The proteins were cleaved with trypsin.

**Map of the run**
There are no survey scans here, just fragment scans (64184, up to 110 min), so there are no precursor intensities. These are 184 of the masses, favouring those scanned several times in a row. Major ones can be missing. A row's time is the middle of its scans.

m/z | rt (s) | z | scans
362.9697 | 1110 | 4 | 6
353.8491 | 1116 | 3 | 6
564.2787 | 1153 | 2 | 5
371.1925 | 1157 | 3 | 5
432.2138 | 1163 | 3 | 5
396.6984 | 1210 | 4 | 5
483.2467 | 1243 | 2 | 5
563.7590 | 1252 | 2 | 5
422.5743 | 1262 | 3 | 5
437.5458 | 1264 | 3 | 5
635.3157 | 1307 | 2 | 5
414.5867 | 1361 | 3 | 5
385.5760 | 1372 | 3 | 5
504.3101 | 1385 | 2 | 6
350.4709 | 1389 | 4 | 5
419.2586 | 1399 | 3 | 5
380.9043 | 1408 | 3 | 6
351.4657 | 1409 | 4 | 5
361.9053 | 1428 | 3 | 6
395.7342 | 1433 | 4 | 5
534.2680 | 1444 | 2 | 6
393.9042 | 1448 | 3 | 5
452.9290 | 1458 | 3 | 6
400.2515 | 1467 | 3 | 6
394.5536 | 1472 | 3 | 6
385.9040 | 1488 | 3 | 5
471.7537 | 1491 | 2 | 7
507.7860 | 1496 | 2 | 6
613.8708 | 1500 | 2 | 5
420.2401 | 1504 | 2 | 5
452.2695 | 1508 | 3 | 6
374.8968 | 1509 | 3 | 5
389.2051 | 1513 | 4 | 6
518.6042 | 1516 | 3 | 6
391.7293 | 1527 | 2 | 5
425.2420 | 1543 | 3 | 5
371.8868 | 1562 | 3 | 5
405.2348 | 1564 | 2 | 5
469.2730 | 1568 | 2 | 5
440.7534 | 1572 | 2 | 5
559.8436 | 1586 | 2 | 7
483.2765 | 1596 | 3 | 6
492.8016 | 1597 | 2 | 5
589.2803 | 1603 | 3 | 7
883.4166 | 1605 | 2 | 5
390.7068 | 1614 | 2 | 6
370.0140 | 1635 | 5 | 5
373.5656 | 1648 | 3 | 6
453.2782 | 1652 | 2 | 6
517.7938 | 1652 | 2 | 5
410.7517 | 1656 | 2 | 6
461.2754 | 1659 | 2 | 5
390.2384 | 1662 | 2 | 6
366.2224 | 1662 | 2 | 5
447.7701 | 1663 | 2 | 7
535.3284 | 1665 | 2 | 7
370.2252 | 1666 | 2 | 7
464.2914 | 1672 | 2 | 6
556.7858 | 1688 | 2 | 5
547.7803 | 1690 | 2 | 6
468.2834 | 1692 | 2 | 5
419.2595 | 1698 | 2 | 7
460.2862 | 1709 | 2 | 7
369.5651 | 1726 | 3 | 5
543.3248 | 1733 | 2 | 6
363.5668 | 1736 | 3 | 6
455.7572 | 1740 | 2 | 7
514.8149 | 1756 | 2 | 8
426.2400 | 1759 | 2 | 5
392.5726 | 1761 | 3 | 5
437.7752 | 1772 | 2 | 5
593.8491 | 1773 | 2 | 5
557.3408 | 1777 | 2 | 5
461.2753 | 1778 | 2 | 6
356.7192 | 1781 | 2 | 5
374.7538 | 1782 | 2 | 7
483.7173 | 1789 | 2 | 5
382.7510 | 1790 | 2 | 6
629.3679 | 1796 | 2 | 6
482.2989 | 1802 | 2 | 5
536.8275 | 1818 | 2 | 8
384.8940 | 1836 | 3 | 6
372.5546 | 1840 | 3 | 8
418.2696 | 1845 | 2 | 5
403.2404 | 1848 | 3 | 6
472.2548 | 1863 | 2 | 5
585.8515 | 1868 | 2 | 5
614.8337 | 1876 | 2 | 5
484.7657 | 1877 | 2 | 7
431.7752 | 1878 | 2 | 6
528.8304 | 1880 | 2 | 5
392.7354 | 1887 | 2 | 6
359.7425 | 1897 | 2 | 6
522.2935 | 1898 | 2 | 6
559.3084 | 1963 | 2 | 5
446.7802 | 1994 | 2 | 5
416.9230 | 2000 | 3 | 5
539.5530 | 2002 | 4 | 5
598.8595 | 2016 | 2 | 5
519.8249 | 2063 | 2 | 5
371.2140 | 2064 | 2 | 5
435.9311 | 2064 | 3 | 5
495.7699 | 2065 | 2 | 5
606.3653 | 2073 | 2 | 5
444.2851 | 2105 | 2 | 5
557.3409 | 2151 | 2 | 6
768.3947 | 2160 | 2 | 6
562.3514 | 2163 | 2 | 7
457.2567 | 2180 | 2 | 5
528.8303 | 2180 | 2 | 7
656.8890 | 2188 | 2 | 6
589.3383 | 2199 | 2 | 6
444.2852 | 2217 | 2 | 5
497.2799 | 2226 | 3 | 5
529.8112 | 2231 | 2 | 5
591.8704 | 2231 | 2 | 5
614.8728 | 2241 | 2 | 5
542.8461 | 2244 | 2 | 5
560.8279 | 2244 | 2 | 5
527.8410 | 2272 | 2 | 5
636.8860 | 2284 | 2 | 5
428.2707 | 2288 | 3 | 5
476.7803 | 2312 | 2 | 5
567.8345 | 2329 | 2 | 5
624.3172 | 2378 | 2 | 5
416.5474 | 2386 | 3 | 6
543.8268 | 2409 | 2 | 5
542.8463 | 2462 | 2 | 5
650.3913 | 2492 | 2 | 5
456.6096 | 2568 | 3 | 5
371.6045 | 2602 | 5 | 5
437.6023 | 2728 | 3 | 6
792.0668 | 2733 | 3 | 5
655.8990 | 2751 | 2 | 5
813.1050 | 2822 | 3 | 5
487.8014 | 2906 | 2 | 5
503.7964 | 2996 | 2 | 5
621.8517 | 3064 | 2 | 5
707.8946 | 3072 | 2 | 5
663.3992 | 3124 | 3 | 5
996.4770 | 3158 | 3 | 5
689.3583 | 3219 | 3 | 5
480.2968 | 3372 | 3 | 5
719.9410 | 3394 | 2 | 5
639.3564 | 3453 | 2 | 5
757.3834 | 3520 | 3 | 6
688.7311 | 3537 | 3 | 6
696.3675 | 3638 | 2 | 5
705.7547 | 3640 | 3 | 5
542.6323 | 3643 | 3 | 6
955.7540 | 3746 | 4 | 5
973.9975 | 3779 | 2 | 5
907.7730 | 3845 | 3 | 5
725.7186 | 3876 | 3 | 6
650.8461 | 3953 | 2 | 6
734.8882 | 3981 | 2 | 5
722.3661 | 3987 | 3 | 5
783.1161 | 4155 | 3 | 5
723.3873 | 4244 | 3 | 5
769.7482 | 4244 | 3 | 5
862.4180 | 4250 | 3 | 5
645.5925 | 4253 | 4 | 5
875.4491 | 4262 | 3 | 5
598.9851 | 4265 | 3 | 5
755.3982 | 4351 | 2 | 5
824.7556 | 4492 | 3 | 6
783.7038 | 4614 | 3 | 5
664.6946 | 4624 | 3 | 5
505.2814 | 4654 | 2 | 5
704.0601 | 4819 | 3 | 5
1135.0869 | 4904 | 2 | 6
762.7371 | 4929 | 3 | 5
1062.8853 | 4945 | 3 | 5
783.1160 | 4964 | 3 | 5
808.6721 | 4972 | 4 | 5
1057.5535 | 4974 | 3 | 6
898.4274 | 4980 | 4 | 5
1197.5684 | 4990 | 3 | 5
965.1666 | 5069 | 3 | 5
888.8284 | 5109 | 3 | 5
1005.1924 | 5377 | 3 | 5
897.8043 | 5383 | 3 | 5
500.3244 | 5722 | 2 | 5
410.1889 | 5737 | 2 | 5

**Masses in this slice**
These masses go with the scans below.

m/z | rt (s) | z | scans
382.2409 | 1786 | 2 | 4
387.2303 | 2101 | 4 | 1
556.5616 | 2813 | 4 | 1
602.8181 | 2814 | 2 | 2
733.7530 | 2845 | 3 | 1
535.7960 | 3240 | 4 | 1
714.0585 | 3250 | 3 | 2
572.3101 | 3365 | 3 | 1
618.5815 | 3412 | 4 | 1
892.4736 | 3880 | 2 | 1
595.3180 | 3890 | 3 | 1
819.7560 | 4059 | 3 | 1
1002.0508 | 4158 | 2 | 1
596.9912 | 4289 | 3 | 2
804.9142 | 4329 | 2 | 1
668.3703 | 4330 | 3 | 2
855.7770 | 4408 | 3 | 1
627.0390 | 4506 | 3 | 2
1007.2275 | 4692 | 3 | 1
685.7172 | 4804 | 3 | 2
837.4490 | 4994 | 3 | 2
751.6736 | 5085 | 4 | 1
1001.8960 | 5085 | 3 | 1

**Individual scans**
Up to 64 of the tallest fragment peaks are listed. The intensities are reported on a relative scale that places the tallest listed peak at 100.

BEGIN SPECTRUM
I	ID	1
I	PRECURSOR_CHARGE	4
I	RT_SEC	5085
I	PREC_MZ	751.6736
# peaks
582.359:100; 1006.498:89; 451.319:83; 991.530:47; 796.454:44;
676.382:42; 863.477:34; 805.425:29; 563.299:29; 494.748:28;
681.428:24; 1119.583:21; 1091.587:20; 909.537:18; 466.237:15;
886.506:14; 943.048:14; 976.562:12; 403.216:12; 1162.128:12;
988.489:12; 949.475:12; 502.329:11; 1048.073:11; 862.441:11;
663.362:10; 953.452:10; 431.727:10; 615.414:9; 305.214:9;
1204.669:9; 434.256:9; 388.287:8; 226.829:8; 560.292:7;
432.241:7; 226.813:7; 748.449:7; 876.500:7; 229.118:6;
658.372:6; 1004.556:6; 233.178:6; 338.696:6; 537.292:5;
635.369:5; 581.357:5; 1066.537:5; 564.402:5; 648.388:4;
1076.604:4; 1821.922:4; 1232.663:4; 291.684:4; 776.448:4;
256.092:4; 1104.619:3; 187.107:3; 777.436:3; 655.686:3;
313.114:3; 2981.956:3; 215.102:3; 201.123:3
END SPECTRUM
Suggested sequence: [TMTpro]-EEIEGSGILSK[TMTpro]DDIIDVMK[TMTpro] (confidence 99%)
Identified fragments: y1 = 451.319; y2 = 582.359; y2^2+ = 291.684; y3 = 681.428; y4 = 796.454; y5 = 909.537; y10^2+ = 886.506; y11^2+ = 943.048; b1 = 434.256; b2 = 563.299; b3 = 676.382; b4 = 805.425; b5 = 862.441; b6 = 949.475; b7 = 1006.498; b8 = 1119.583; b9 = 1232.663; b11^2+ = 876.500; b13^2+ = 991.530; b14^2+ = 1048.073; b15^2+ = 1104.619; b16^2+ = 1162.128; b3-18 = 658.372; b7-18 = 988.489; a3 = 648.388; a8 = 1091.587; a9 = 1204.669; DV-28 internal = 187.107; LS internal = 201.123; DV internal = 215.102; DI internal = 229.118; SK[TMTpro]D internal = 635.369; K[TMTpro]DD internal = 663.362; LSK[TMTpro]D internal = 748.449; K[TMTpro]DDI internal = 776.448; tag ion = 305.214

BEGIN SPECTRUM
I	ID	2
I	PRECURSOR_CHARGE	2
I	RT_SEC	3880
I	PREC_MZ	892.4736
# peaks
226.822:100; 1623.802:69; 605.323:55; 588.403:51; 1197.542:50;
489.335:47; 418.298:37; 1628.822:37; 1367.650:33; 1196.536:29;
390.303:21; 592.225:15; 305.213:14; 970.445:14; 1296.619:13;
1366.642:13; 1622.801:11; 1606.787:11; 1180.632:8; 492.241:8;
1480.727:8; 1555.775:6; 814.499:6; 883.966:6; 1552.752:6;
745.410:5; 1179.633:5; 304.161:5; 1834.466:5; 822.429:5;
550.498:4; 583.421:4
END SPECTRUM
Suggested sequence: [TMTpro]-IAVPESYDISTER (confidence 99%)
Identified fragments: y2 = 304.161; y4 = 492.241; y5 = 605.323; y8 = 970.445; y10 = 1196.536; y12 = 1366.642; b1 = 418.298; b2 = 489.335; b3 = 588.403; b5 = 814.499; a1 = 390.303; prec-17^2+ = 883.966; PESYD internal = 592.225; tag ion = 305.213

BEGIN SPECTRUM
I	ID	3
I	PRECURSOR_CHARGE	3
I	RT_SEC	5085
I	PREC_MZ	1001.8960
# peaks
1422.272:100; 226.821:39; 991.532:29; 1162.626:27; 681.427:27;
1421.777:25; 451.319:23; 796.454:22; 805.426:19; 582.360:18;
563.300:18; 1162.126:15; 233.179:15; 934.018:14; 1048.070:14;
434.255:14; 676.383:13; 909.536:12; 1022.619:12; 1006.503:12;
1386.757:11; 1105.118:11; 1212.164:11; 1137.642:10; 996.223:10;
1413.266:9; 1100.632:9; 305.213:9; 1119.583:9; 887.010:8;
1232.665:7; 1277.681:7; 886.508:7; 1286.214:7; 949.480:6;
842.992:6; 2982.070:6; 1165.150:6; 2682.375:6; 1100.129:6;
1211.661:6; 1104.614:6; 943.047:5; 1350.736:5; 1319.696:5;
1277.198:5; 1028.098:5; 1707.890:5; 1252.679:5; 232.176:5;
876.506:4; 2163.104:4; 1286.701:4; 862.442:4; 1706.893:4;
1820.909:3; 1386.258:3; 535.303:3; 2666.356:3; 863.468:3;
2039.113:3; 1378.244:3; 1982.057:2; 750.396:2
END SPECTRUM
The same neutral mass as scan 1, at another charge and at about the same time. Recurring here: that scan's b16^2+, y1, y2, y3, y4, y5, y10^2+ and y11^2+.
Suggested sequence: [TMTpro]-EEIEGSGILSK[TMTpro]DDIIDVMK[TMTpro] (confidence 99%)
Identified fragments: y1 = 451.319; y2 = 582.360; y3 = 681.427; y4 = 796.454; y5 = 909.536; y6 = 1022.619; y7 = 1137.642; y8 = 1252.679; y9^2+ = 842.992; y10^2+ = 886.508; y11^2+ = 943.047; y13^2+ = 1028.098; y15^2+ = 1100.129; b1 = 434.255; b2 = 563.300; b3 = 676.383; b4 = 805.426; b5 = 862.442; b6 = 949.480; b7 = 1006.503; b8 = 1119.583; b9 = 1232.665; b10 = 1319.696; b11^2+ = 876.506; b12^2+ = 934.018; b13 = 1982.057; b13^2+ = 991.532; b14^2+ = 1048.070; b15^2+ = 1104.614; b16^2+ = 1162.126; b17^2+ = 1211.661; a2 = 535.303; prec-17^3+ = 996.223; SK[TMTpro]DD internal = 750.396; tag ion = 305.213; y10^2+ M+1 = 887.010; y15^2+ M+1 = 1100.632; b15^2+ M+1 = 1105.118; b16^2+ M+1 = 1162.626; b17^2+ M+1 = 1212.164

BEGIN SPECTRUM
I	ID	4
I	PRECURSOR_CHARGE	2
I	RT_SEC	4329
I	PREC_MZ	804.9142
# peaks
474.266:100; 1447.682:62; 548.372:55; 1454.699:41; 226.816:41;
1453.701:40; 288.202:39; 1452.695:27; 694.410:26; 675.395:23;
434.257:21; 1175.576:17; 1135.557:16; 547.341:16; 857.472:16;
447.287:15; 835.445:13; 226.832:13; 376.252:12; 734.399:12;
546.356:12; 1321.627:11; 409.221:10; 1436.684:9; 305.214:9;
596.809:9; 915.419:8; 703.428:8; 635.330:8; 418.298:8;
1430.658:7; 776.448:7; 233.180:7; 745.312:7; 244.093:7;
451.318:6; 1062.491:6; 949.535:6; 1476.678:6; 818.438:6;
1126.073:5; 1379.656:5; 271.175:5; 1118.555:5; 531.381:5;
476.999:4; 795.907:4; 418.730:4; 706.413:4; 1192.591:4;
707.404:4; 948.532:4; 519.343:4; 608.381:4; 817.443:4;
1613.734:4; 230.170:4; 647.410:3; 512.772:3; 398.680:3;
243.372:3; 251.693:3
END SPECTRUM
Suggested sequence: [TMTpro]-EIFYYDGEIR (confidence 99%)
Identified fragments: y2 = 288.202; y4 = 474.266; y7 = 915.419; y8 = 1062.491; y9 = 1175.576; b1 = 434.257; b2 = 547.341; b3 = 694.410; b4 = 857.472; b6 = 1135.557; b7 = 1192.591; b8 = 1321.627; y2-17 = 271.175; a2 = 519.343; prec-18^2+ = 795.907; tag ion = 305.214
Probable co-eluting peptide: [TMTpro]-GGDTVTLNETDLTQIPK[TMTpro] [z=3] - y1 = 451.318; y2 = 548.372; b4 = 635.330; b5 = 734.399; b6 = 835.445; b7 = 948.532

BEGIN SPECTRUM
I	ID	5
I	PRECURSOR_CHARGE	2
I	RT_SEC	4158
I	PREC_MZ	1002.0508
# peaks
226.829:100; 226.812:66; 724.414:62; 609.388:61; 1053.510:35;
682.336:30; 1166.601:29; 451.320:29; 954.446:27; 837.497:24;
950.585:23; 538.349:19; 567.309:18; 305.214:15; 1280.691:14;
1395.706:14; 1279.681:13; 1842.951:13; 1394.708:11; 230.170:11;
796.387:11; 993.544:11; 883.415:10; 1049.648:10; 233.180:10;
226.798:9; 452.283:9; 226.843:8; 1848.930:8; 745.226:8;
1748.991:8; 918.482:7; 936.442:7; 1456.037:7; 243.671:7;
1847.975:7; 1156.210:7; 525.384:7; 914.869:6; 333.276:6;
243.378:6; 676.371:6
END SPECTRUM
Suggested sequence: [TMTpro]-FDDNSAVLIN[Deamidated]ASK[TMTpro] (confidence 99%)
Identified fragments: y1 = 451.320; y2 = 538.349; y3 = 609.388; y4 = 724.414; y5 = 837.497; y6 = 950.585; y7 = 1049.648; b1 = 452.283; b2 = 567.309; b3 = 682.336; b4 = 796.387; b5 = 883.415; b6 = 954.446; b7 = 1053.510; b8 = 1166.601; b9 = 1279.681; b10 = 1394.708; b6-18 = 936.442; prec-17^2+ = 993.544; tag ion = 305.214; b9 M+1 = 1280.691; b10 M+1 = 1395.706

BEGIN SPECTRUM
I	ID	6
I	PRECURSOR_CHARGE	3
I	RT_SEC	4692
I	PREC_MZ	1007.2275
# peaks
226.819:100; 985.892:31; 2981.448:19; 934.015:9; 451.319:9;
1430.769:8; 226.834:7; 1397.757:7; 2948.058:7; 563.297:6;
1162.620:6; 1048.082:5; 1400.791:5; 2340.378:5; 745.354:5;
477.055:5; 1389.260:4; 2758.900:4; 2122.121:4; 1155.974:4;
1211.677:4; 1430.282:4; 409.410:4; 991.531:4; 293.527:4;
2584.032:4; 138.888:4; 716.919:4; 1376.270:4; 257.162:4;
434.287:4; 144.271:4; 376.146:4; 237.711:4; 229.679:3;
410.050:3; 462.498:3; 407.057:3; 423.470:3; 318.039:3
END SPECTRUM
Compared with scan 3, this peptide measures about 15.99 Da heavier. The peaks in common include that scan's b2, b12^2+, b13^2+, b14^2+, b17^2+ and y1.
Suggested sequence: [TMTpro]-EEIEGSGILSK[TMTpro]DDIIDVM[Oxidation]K[TMTpro] (confidence 90%)
Identified fragments: y1 = 451.319; b2 = 563.297; b12^2+ = 934.015; b13^2+ = 991.531; b14^2+ = 1048.082; b17^2+ = 1211.677; y1-17 = 434.287; prec-64^3+ = 985.892

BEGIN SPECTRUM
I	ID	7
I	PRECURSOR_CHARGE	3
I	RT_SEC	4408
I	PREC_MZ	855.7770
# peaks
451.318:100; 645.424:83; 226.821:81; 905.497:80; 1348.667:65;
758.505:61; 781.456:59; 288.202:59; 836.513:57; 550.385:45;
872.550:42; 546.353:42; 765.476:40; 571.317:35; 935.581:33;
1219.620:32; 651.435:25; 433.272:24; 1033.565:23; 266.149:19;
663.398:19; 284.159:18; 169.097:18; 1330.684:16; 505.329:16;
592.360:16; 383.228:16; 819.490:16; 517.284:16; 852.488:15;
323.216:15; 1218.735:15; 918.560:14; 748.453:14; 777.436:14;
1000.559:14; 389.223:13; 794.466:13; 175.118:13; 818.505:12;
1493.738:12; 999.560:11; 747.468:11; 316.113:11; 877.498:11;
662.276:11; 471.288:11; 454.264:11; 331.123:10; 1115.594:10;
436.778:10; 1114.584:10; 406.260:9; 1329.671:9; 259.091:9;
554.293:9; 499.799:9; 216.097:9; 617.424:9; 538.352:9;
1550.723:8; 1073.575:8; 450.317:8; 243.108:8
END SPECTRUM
Suggested sequence: [TMTpro]-TVSAGGQPAYSQDFAPLPADIR (confidence 99%)
Identified fragments: y1 = 175.118; y2 = 288.202; y5 = 571.317; y7 = 781.456; y8 = 852.488; y9 = 999.560; y10 = 1114.584; y12 = 1329.671; b1 = 406.260; b2 = 505.329; b3 = 592.360; b4 = 663.398; b6 = 777.436; b7 = 905.497; b9 = 1073.575; y5-17 = 554.293; b10-17 = 1219.620; a7 = 877.498; SAG internal = 216.097; GGQ internal = 243.108; SQD internal = 331.123; PAYSQD internal = 662.276; y9 M+1 = 1000.559; y10 M+1 = 1115.594

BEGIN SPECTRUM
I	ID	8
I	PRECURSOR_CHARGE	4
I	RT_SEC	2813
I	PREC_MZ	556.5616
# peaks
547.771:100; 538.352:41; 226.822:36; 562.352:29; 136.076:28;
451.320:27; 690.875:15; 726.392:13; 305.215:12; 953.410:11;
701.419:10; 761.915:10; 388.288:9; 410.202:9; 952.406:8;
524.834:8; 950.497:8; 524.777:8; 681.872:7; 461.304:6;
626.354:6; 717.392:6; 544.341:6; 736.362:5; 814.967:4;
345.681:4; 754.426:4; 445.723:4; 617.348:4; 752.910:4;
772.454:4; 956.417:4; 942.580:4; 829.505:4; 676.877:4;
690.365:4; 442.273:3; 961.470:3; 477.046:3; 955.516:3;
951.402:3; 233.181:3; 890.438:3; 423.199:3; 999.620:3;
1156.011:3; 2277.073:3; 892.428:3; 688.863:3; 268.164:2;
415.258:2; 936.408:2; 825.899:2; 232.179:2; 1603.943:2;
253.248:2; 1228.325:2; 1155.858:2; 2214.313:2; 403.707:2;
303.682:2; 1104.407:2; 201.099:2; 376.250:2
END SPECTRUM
Suggested sequence: EK[TMTpro]PAVLGHDEAAYSK[TMTpro] (confidence 99%)
Identified fragments: y1 = 451.320; y2 = 538.352; y3 = 701.419; y4 = 772.454; b2 = 562.352; b5 = 829.505; b5^2+ = 415.258; b7 = 999.620; b9^2+ = 626.354; b10^2+ = 690.875; b11^2+ = 726.392; b12^2+ = 761.915; y6-17 = 955.516; y10-18^2+ = 688.863; b2-18 = 544.341; b9-18^2+ = 617.348; b10-18^2+ = 681.872; b11-18^2+ = 717.392; b12-18^2+ = 752.910; PAV internal = 268.164; LGHD internal = 423.199; imm. Y = 136.076; tag ion = 305.215

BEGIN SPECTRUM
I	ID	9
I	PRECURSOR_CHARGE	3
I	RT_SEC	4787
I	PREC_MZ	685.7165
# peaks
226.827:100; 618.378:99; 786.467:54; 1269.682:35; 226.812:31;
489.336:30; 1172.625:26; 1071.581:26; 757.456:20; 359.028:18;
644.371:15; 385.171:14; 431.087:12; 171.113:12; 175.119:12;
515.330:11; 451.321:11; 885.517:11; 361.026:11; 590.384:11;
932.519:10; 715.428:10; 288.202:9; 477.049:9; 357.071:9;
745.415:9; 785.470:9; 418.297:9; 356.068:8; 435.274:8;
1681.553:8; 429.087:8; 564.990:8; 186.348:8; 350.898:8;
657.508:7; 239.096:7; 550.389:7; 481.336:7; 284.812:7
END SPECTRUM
Suggested sequence: [TMTpro]-LAEPAPTGEQLQ[Deamidated]NILR (confidence 95%)
Identified fragments: y1 = 175.119; y2 = 288.202; y4 = 515.330; y5 = 644.371; y6 = 757.456; y7 = 885.517; y9 = 1071.581; y10 = 1172.625; y11 = 1269.682; b1 = 418.297; b2 = 489.336; b3 = 618.378; b4 = 715.428; b5 = 786.467; a3 = 590.384; PTGE internal = 385.171

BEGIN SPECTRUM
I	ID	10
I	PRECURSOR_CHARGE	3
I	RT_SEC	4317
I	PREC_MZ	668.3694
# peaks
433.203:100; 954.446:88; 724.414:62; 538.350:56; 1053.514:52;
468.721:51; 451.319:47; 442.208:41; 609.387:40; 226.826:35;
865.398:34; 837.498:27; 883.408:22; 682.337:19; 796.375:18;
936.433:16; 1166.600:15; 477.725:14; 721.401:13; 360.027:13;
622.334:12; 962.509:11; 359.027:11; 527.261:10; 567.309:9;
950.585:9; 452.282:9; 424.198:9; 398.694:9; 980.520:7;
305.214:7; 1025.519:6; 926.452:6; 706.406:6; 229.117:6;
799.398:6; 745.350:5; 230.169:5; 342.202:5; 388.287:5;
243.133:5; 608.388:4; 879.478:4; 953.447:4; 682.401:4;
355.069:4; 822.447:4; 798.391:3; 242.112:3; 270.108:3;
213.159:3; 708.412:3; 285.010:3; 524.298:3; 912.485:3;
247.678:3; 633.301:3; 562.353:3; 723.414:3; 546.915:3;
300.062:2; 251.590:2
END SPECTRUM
Same neutral mass as scan 5, at another charge, but 3 min later. The peaks in common include that scan's b7, b8, y1, y2, y3, y4, y5 and y6.
Suggested sequence: [TMTpro]-FDDNSAVLIN[Deamidated]ASK[TMTpro] (confidence 99%)
Identified fragments: y1 = 451.319; y2 = 538.350; y3 = 609.387; y4 = 724.414; y5 = 837.498; y6 = 950.585; b1 = 452.282; b2 = 567.309; b3 = 682.337; b4 = 796.375; b5 = 883.408; b6 = 954.446; b7 = 1053.514; b8 = 1166.600; y4-18 = 706.406; b5-18 = 865.398; b6-18 = 936.433; a6 = 926.452; a7 = 1025.519; VL internal = 213.159; IN[Deamidated] internal = 229.117; LIN[Deamidated] internal = 342.202; tag ion = 305.214

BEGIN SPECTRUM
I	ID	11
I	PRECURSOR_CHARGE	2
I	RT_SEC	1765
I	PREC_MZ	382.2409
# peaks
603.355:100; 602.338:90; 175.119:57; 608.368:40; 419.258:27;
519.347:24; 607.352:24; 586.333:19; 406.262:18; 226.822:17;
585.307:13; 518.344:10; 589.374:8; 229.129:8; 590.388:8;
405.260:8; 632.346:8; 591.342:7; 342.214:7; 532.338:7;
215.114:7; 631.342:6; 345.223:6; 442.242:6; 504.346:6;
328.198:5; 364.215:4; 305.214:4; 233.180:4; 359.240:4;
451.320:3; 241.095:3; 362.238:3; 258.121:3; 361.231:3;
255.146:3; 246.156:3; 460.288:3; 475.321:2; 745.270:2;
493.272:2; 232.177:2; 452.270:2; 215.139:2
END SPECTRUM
Suggested sequence: no reliable match

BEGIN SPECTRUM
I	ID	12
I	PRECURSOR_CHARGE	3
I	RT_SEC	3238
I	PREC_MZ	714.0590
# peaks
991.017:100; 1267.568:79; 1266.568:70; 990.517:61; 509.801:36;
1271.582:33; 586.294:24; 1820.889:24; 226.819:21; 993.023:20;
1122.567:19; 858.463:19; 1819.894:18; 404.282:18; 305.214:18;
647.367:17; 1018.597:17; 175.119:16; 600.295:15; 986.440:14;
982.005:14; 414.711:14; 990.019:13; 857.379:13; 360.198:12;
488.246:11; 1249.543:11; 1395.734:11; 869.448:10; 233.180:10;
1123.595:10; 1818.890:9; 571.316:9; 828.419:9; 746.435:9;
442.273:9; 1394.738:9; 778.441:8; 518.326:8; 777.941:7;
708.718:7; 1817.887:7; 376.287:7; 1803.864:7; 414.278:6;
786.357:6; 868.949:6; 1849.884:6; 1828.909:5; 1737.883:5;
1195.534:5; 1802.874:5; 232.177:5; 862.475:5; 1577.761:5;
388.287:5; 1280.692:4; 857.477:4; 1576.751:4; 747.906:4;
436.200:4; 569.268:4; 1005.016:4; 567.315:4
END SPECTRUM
Suggested sequence: [TMTpro]-VNEVNFDK[TMTpro]PENAR (confidence 99%)
Identified fragments: y1 = 175.119; y3 = 360.198; y5 = 586.294; y6 = 1018.597; y6^2+ = 509.801; y7^2+ = 567.315; y8 = 1280.692; y9 = 1394.738; y12^2+ = 868.949; b1 = 404.282; b2 = 518.326; b3 = 647.367; b4 = 746.435; b7 = 1122.567; b8^2+ = 777.941; y5-17 = 569.268; b6-17 = 990.517; a1 = 376.287; tag ion = 305.214; b8^2+ M+1 = 778.441; y12^2+ M+1 = 869.448; y9 M+1 = 1395.734

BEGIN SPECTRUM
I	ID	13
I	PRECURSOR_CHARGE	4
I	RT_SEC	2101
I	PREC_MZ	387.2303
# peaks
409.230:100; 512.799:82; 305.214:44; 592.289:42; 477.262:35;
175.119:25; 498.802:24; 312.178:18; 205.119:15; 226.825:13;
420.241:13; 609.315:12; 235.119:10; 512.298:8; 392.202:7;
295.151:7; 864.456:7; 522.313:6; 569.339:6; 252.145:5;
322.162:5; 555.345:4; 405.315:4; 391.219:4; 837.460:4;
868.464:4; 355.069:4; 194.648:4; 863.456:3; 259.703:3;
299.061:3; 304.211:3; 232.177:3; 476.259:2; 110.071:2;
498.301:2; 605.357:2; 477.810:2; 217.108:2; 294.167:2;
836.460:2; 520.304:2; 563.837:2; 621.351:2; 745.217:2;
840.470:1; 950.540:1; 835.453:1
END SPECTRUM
Suggested sequence: [TMTpro]-DGDK[TMTpro]LPHR (confidence 99%)
Identified fragments: y1 = 175.119; y2 = 312.178; y3 = 409.230; y3^2+ = 205.119; y4 = 522.313; y5^2+ = 477.810; y7^2+ = 563.837; b1 = 420.241; b2 = 477.262; b3 = 592.289; b4^2+ = 512.799; b5^2+ = 569.339; y2-18 = 294.167; y2-17 = 295.151; y3-18 = 391.219; y3-17 = 392.202; PH internal = 235.119; GDK[TMTpro] internal = 605.357; imm. H = 110.071; tag ion = 305.214

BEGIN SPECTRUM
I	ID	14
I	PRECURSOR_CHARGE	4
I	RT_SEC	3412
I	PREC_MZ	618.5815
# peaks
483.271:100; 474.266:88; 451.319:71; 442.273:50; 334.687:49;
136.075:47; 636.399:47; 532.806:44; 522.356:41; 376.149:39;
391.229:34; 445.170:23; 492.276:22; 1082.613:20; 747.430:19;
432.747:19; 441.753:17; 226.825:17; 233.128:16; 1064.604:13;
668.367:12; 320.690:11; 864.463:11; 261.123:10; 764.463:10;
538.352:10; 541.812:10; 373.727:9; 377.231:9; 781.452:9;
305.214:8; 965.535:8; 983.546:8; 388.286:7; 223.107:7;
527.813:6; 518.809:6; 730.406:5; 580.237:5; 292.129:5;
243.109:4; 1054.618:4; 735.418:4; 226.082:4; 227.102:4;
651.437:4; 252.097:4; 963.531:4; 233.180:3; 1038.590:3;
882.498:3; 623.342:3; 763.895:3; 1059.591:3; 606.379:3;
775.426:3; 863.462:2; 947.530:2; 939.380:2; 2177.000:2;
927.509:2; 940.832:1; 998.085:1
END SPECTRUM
Suggested sequence: [TMTpro]-HPEITTVPYDSYQNAK[TMTpro] (confidence 99%)
Identified fragments: y1 = 451.319; y2 = 522.356; y3 = 636.399; y4 = 764.463; b1 = 442.273; b3 = 668.367; b3^2+ = 334.687; b4 = 781.452; b4^2+ = 391.229; b5 = 882.498; b5^2+ = 441.753; b6 = 983.546; b6^2+ = 492.276; b7 = 1082.613; b7^2+ = 541.812; y4-17 = 747.430; b5-18^2+ = 432.747; b6-18 = 965.535; b6-18^2+ = 483.271; b7-18 = 1064.604; b7-18^2+ = 532.806; b11-18^2+ = 763.895; a7 = 1054.618; PE internal = 227.102; PY-28 internal = 233.128; QN internal = 243.109; PY internal = 261.123; YQ internal = 292.129; PYD internal = 376.149; imm. Y = 136.075; tag ion = 305.214
Probable co-eluting peptide: [TMTpro]-TTVEEVNQLSK[TMTpro] [z=3] - y2 = 538.352; b3 = 606.379; y3 = 651.437; b4 = 735.418; b5 = 864.463; b6 = 963.531

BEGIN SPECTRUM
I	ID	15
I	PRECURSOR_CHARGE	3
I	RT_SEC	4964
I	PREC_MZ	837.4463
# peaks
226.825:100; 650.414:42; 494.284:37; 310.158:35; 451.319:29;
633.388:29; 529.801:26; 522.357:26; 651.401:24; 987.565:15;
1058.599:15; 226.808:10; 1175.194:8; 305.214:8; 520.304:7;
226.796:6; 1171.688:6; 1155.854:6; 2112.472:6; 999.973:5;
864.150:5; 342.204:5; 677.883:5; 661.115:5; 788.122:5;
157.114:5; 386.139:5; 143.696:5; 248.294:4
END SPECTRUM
Suggested sequence: unassigned

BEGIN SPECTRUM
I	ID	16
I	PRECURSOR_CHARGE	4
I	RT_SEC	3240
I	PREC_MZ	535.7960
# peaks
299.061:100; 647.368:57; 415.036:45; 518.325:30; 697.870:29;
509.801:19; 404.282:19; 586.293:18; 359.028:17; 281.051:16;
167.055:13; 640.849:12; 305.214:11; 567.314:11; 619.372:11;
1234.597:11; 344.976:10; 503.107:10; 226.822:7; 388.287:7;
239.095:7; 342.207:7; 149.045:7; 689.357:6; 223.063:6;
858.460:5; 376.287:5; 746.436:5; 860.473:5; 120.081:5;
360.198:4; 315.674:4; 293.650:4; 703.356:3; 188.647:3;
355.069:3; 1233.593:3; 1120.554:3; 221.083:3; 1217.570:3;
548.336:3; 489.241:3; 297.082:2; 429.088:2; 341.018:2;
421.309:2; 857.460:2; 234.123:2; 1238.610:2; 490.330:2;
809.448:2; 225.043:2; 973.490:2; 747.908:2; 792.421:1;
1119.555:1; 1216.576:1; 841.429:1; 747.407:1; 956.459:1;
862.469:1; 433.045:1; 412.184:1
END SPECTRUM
The same neutral mass as scan 12, at another charge and at about the same time. The peaks in common include that scan's b1, b2, b3, b4, y3, y5, y6^2+ and y7^2+.
Suggested sequence: [TMTpro]-VNEVNFDK[TMTpro]PENAR (confidence 99%)
Identified fragments: y3 = 360.198; y4 = 489.241; y5 = 586.293; y5^2+ = 293.650; y6^2+ = 509.801; y7^2+ = 567.314; y8^2+ = 640.849; y9^2+ = 697.870; y10^2+ = 747.407; b1 = 404.282; b2 = 518.325; b3 = 647.368; b4 = 746.436; b5 = 860.473; y9-17^2+ = 689.357; a1 = 376.287; a2 = 490.330; a3 = 619.372; PENA internal = 412.184; DK[TMTpro] internal = 548.336; NFDK[TMTpro] internal = 809.448; imm. F = 120.081; tag ion = 305.214; y10^2+ M+1 = 747.908

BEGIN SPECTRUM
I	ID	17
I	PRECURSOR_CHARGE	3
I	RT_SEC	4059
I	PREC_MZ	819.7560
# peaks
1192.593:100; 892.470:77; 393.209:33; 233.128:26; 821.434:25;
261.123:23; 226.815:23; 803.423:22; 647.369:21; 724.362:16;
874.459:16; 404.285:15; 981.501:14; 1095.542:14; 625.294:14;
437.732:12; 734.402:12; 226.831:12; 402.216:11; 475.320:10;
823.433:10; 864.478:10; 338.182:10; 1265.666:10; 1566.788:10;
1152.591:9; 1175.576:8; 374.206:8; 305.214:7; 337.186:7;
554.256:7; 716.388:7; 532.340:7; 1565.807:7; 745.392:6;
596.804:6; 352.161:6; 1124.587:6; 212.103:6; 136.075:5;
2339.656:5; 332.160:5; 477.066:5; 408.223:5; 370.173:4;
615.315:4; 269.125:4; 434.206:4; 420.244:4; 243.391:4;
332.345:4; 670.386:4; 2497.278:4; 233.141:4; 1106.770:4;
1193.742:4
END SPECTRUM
Suggested sequence: [TMTpro]-VAGDSSAPYLPNGTVVASEYR (confidence 99%)
Identified fragments: y2 = 338.182; y4 = 554.256; y5 = 625.294; y6 = 724.362; y7 = 823.433; y9 = 981.501; y10 = 1095.542; y11 = 1192.593; y11^2+ = 596.804; y14 = 1565.807; b1 = 404.285; b2 = 475.320; b3 = 532.340; b4 = 647.369; b5 = 734.402; b6 = 821.434; b7 = 892.470; b9 = 1152.591; b10 = 1265.666; y11-17 = 1175.576; b5-18 = 716.388; b6-18 = 803.423; b7-18 = 874.459; a7 = 864.478; a9 = 1124.587; PN internal = 212.103; PY-28 internal = 233.128; PY internal = 261.123; PNG internal = 269.125; APY internal = 332.160; PNGT internal = 370.173; PYL internal = 374.206; imm. Y = 136.075; tag ion = 305.214

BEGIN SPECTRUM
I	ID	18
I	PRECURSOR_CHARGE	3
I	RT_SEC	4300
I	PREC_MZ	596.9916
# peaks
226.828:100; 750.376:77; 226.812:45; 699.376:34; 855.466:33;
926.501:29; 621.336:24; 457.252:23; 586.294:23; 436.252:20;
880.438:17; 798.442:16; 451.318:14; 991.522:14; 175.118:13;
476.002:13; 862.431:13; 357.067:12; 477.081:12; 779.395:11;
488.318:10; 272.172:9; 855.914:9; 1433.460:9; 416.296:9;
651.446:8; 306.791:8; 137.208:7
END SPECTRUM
Suggested sequence: [TMTpro]-MGQEIAGVIEANPR (confidence 99%)
Identified fragments: y1 = 175.118; y2 = 272.172; y4 = 457.252; y5 = 586.294; y6 = 699.376; y7 = 798.442; y8 = 855.466; y9 = 926.501; b1 = 436.252; b3 = 621.336; b4 = 750.376; b7 = 991.522

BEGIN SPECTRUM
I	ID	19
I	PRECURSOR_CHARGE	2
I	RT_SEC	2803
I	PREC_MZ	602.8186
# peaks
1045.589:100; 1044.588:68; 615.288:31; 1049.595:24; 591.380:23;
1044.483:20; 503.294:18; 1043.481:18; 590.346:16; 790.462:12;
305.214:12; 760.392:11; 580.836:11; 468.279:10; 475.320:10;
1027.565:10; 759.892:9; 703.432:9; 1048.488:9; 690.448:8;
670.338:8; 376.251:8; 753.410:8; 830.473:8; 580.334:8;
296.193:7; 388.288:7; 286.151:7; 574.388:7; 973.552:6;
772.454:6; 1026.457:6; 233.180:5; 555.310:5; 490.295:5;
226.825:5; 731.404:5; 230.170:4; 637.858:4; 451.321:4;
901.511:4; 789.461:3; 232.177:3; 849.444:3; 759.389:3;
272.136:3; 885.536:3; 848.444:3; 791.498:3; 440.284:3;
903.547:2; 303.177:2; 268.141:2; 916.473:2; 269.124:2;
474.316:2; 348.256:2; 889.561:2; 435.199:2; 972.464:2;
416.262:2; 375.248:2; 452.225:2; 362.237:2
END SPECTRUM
Suggested sequence: [TMTpro]-GLDYYNR (confidence 90%)
Identified fragments: y3 = 452.225; y4 = 615.288; b1 = 362.237; b2 = 475.320; b3 = 590.346; b4 = 753.410; b5 = 916.473; y2-17 = 272.136; y3-17 = 435.199; tag ion = 305.214
Probable co-eluting peptide: [TMTpro]-AVVESIQR [z=2] - y2 = 303.177; y3 = 416.262; y4 = 503.294; b3 = 574.388; b4 = 703.432; y6 = 731.404; b5 = 790.462; y7 = 830.473; b6 = 903.547

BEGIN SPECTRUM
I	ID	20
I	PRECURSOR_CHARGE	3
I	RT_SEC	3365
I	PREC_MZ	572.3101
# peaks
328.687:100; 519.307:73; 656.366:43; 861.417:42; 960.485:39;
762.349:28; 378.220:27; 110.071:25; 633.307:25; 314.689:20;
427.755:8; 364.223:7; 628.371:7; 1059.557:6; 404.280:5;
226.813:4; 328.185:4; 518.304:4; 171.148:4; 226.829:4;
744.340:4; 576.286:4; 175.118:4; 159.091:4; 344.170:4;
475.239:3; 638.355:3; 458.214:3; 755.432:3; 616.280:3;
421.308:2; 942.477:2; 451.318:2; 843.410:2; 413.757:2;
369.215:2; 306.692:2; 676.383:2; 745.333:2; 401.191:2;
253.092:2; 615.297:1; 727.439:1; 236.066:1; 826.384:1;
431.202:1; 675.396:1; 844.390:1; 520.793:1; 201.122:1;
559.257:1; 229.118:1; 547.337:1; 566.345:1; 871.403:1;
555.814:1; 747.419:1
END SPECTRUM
Suggested sequence: [TMTpro]-VDHVVVEGTGGWR (confidence 99%)
Identified fragments: y1 = 175.118; y4 = 475.239; y5 = 576.286; y6 = 633.307; y7 = 762.349; y8 = 861.417; y9 = 960.485; y10 = 1059.557; b1 = 404.280; b2 = 519.307; b3 = 656.366; b3^2+ = 328.687; b4 = 755.432; b4^2+ = 378.220; b5^2+ = 427.755; y2-17 = 344.170; y3-17 = 401.191; y4-17 = 458.214; y5-17 = 559.257; y6-18 = 615.297; y6-17 = 616.280; y7-18 = 744.340; y8-18 = 843.410; y8-17 = 844.390; y9-18 = 942.477; b3-18 = 638.355; b4-18^2+ = 369.215; a3 = 628.371; a4 = 727.439; VE-28 internal = 201.122; VE internal = 229.118; DH internal = 253.092; VVE internal = 328.185; imm. H = 110.071; imm. W = 159.091

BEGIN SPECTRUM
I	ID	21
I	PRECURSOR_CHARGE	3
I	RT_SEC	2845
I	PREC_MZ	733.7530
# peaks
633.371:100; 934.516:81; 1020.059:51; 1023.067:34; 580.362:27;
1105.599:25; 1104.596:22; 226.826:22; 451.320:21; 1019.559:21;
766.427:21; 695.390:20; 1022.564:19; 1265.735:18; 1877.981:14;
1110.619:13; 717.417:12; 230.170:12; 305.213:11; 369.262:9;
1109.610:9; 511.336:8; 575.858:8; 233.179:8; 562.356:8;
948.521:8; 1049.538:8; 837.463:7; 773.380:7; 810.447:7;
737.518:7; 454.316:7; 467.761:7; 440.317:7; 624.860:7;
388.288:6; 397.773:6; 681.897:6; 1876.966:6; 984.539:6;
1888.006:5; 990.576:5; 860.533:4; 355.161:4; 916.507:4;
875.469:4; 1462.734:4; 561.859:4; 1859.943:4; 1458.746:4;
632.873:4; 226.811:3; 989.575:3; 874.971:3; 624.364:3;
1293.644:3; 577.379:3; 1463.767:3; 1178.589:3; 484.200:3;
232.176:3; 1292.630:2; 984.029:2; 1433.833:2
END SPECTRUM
Suggested sequence: [TMTpro]-K[TMTpro]GLNEDPAADEK[TMTpro] (confidence 99%)
Identified fragments: y1 = 451.320; y2 = 580.362; y3 = 695.390; y4 = 766.427; y5 = 837.463; y6 = 934.516; y6^2+ = 467.761; y7 = 1049.538; y8 = 1178.589; y9 = 1292.630; y11 = 1462.734; b1 = 737.518; b1^2+ = 369.262; b2^2+ = 397.773; b3^2+ = 454.316; b4^2+ = 511.336; b5^2+ = 575.858; b6 = 1265.735; b6^2+ = 633.371; b7^2+ = 681.897; b8 = 1433.833; b8^2+ = 717.417; b10^2+ = 810.447; b11^2+ = 874.971; y2-18 = 562.356; y6-18 = 916.507; b6-18^2+ = 624.364; b6-17^2+ = 624.860; DPAA internal = 355.161; PAADE internal = 484.200; tag ion = 305.213; b11^2+ M+1 = 875.469; y9 M+1 = 1293.644

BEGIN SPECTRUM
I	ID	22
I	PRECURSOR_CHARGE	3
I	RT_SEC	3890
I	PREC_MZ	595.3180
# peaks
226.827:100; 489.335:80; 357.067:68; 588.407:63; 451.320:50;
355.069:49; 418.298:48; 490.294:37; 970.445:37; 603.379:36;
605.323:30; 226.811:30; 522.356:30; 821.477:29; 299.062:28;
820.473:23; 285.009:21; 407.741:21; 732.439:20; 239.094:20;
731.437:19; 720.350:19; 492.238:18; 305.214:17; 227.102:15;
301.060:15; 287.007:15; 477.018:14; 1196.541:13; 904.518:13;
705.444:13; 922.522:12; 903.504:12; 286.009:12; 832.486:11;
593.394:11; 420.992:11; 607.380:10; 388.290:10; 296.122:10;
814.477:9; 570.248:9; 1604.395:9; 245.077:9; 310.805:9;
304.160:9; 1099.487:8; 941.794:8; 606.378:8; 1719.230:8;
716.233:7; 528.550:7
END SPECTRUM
The same neutral mass as scan 2, at another charge and at about the same time. Recurring here: that scan's b1, b2, b3, y2, y4, y5, y8 and y10.
Suggested sequence: [TMTpro]-IAVPESYDISTER (confidence 99%)
Identified fragments: y2 = 304.160; y4 = 492.238; y5 = 605.323; y6 = 720.350; y8 = 970.445; y9 = 1099.487; y10 = 1196.541; b1 = 418.298; b2 = 489.335; b3 = 588.407; tag ion = 305.214

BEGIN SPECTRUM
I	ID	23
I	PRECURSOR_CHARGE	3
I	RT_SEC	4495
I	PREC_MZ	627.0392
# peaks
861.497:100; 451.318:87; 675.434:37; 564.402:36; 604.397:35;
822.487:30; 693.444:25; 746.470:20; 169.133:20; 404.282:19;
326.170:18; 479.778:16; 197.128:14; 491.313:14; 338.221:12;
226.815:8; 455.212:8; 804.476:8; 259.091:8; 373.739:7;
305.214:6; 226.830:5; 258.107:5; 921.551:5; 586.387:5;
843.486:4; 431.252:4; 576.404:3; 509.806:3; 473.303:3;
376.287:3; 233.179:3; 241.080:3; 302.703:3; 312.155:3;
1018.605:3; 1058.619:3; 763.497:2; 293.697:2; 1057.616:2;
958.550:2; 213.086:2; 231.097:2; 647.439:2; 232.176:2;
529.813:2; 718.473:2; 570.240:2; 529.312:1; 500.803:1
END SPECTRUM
Suggested sequence: [TMTpro]-VSLAADPVEEIK[TMTpro] (confidence 99%)
Identified fragments: y1 = 451.318; y2 = 564.402; y3 = 693.444; y4 = 822.487; y5 = 921.551; y6 = 1018.605; y6^2+ = 509.806; b1 = 404.282; b2 = 491.313; b3 = 604.397; b4 = 675.434; b5 = 746.470; b6 = 861.497; b7 = 958.550; b8 = 1057.616; y3-18^2+ = 338.221; y4-18 = 804.476; y6-18^2+ = 500.803; b2-18 = 473.303; b3-18 = 586.387; b6-18 = 843.486; a1 = 376.287; a3 = 576.404; a4 = 647.439; a5 = 718.473; PV-28 internal = 169.133; PV internal = 197.128; DP internal = 213.086; EE-28 internal = 231.097; EE-18 internal = 241.080; AAD internal = 258.107; EE internal = 259.091; DPV internal = 312.155; PVE internal = 326.170; PVEE internal = 455.212; tag ion = 305.214; b8 M+1 = 1058.619

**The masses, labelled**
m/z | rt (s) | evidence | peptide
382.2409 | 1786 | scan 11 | unlabelled
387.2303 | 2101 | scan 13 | [TMTpro]-DGDK[TMTpro]LPHR
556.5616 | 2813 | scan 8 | EK[TMTpro]PAVLGHDEAAYSK[TMTpro]
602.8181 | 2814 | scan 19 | [TMTpro]-GLDYYNR
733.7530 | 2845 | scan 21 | [TMTpro]-K[TMTpro]GLNEDPAADEK[TMTpro]
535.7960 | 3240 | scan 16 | [TMTpro]-VNEVNFDK[TMTpro]PENAR
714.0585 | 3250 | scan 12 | [TMTpro]-VNEVNFDK[TMTpro]PENAR
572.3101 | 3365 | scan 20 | [TMTpro]-VDHVVVEGTGGWR
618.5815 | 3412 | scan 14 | [TMTpro]-HPEITTVPYDSYQNAK[TMTpro]
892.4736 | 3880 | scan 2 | [TMTpro]-IAVPESYDISTER
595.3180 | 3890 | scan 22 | [TMTpro]-IAVPESYDISTER
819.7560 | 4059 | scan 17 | [TMTpro]-VAGDSSAPYLPNGTVVASEYR
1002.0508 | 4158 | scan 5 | [TMTpro]-FDDNSAVLIN[Deamidated]ASK[TMTpro]
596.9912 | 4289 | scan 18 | [TMTpro]-MGQEIAGVIEANPR
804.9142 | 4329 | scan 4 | [TMTpro]-EIFYYDGEIR
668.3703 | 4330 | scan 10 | [TMTpro]-FDDNSAVLIN[Deamidated]ASK[TMTpro]
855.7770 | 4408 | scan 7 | [TMTpro]-TVSAGGQPAYSQDFAPLPADIR
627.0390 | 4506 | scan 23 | [TMTpro]-VSLAADPVEEIK[TMTpro]
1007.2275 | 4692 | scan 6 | [TMTpro]-EEIEGSGILSK[TMTpro]DDIIDVM[Oxidation]K[TMTpro]
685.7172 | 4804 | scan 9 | [TMTpro]-LAEPAPTGEQLQ[Deamidated]NILR
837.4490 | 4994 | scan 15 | unlabelled
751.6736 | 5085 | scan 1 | [TMTpro]-EEIEGSGILSK[TMTpro]DDIIDVMK[TMTpro]
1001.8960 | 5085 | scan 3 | [TMTpro]-EEIEGSGILSK[TMTpro]DDIIDVMK[TMTpro]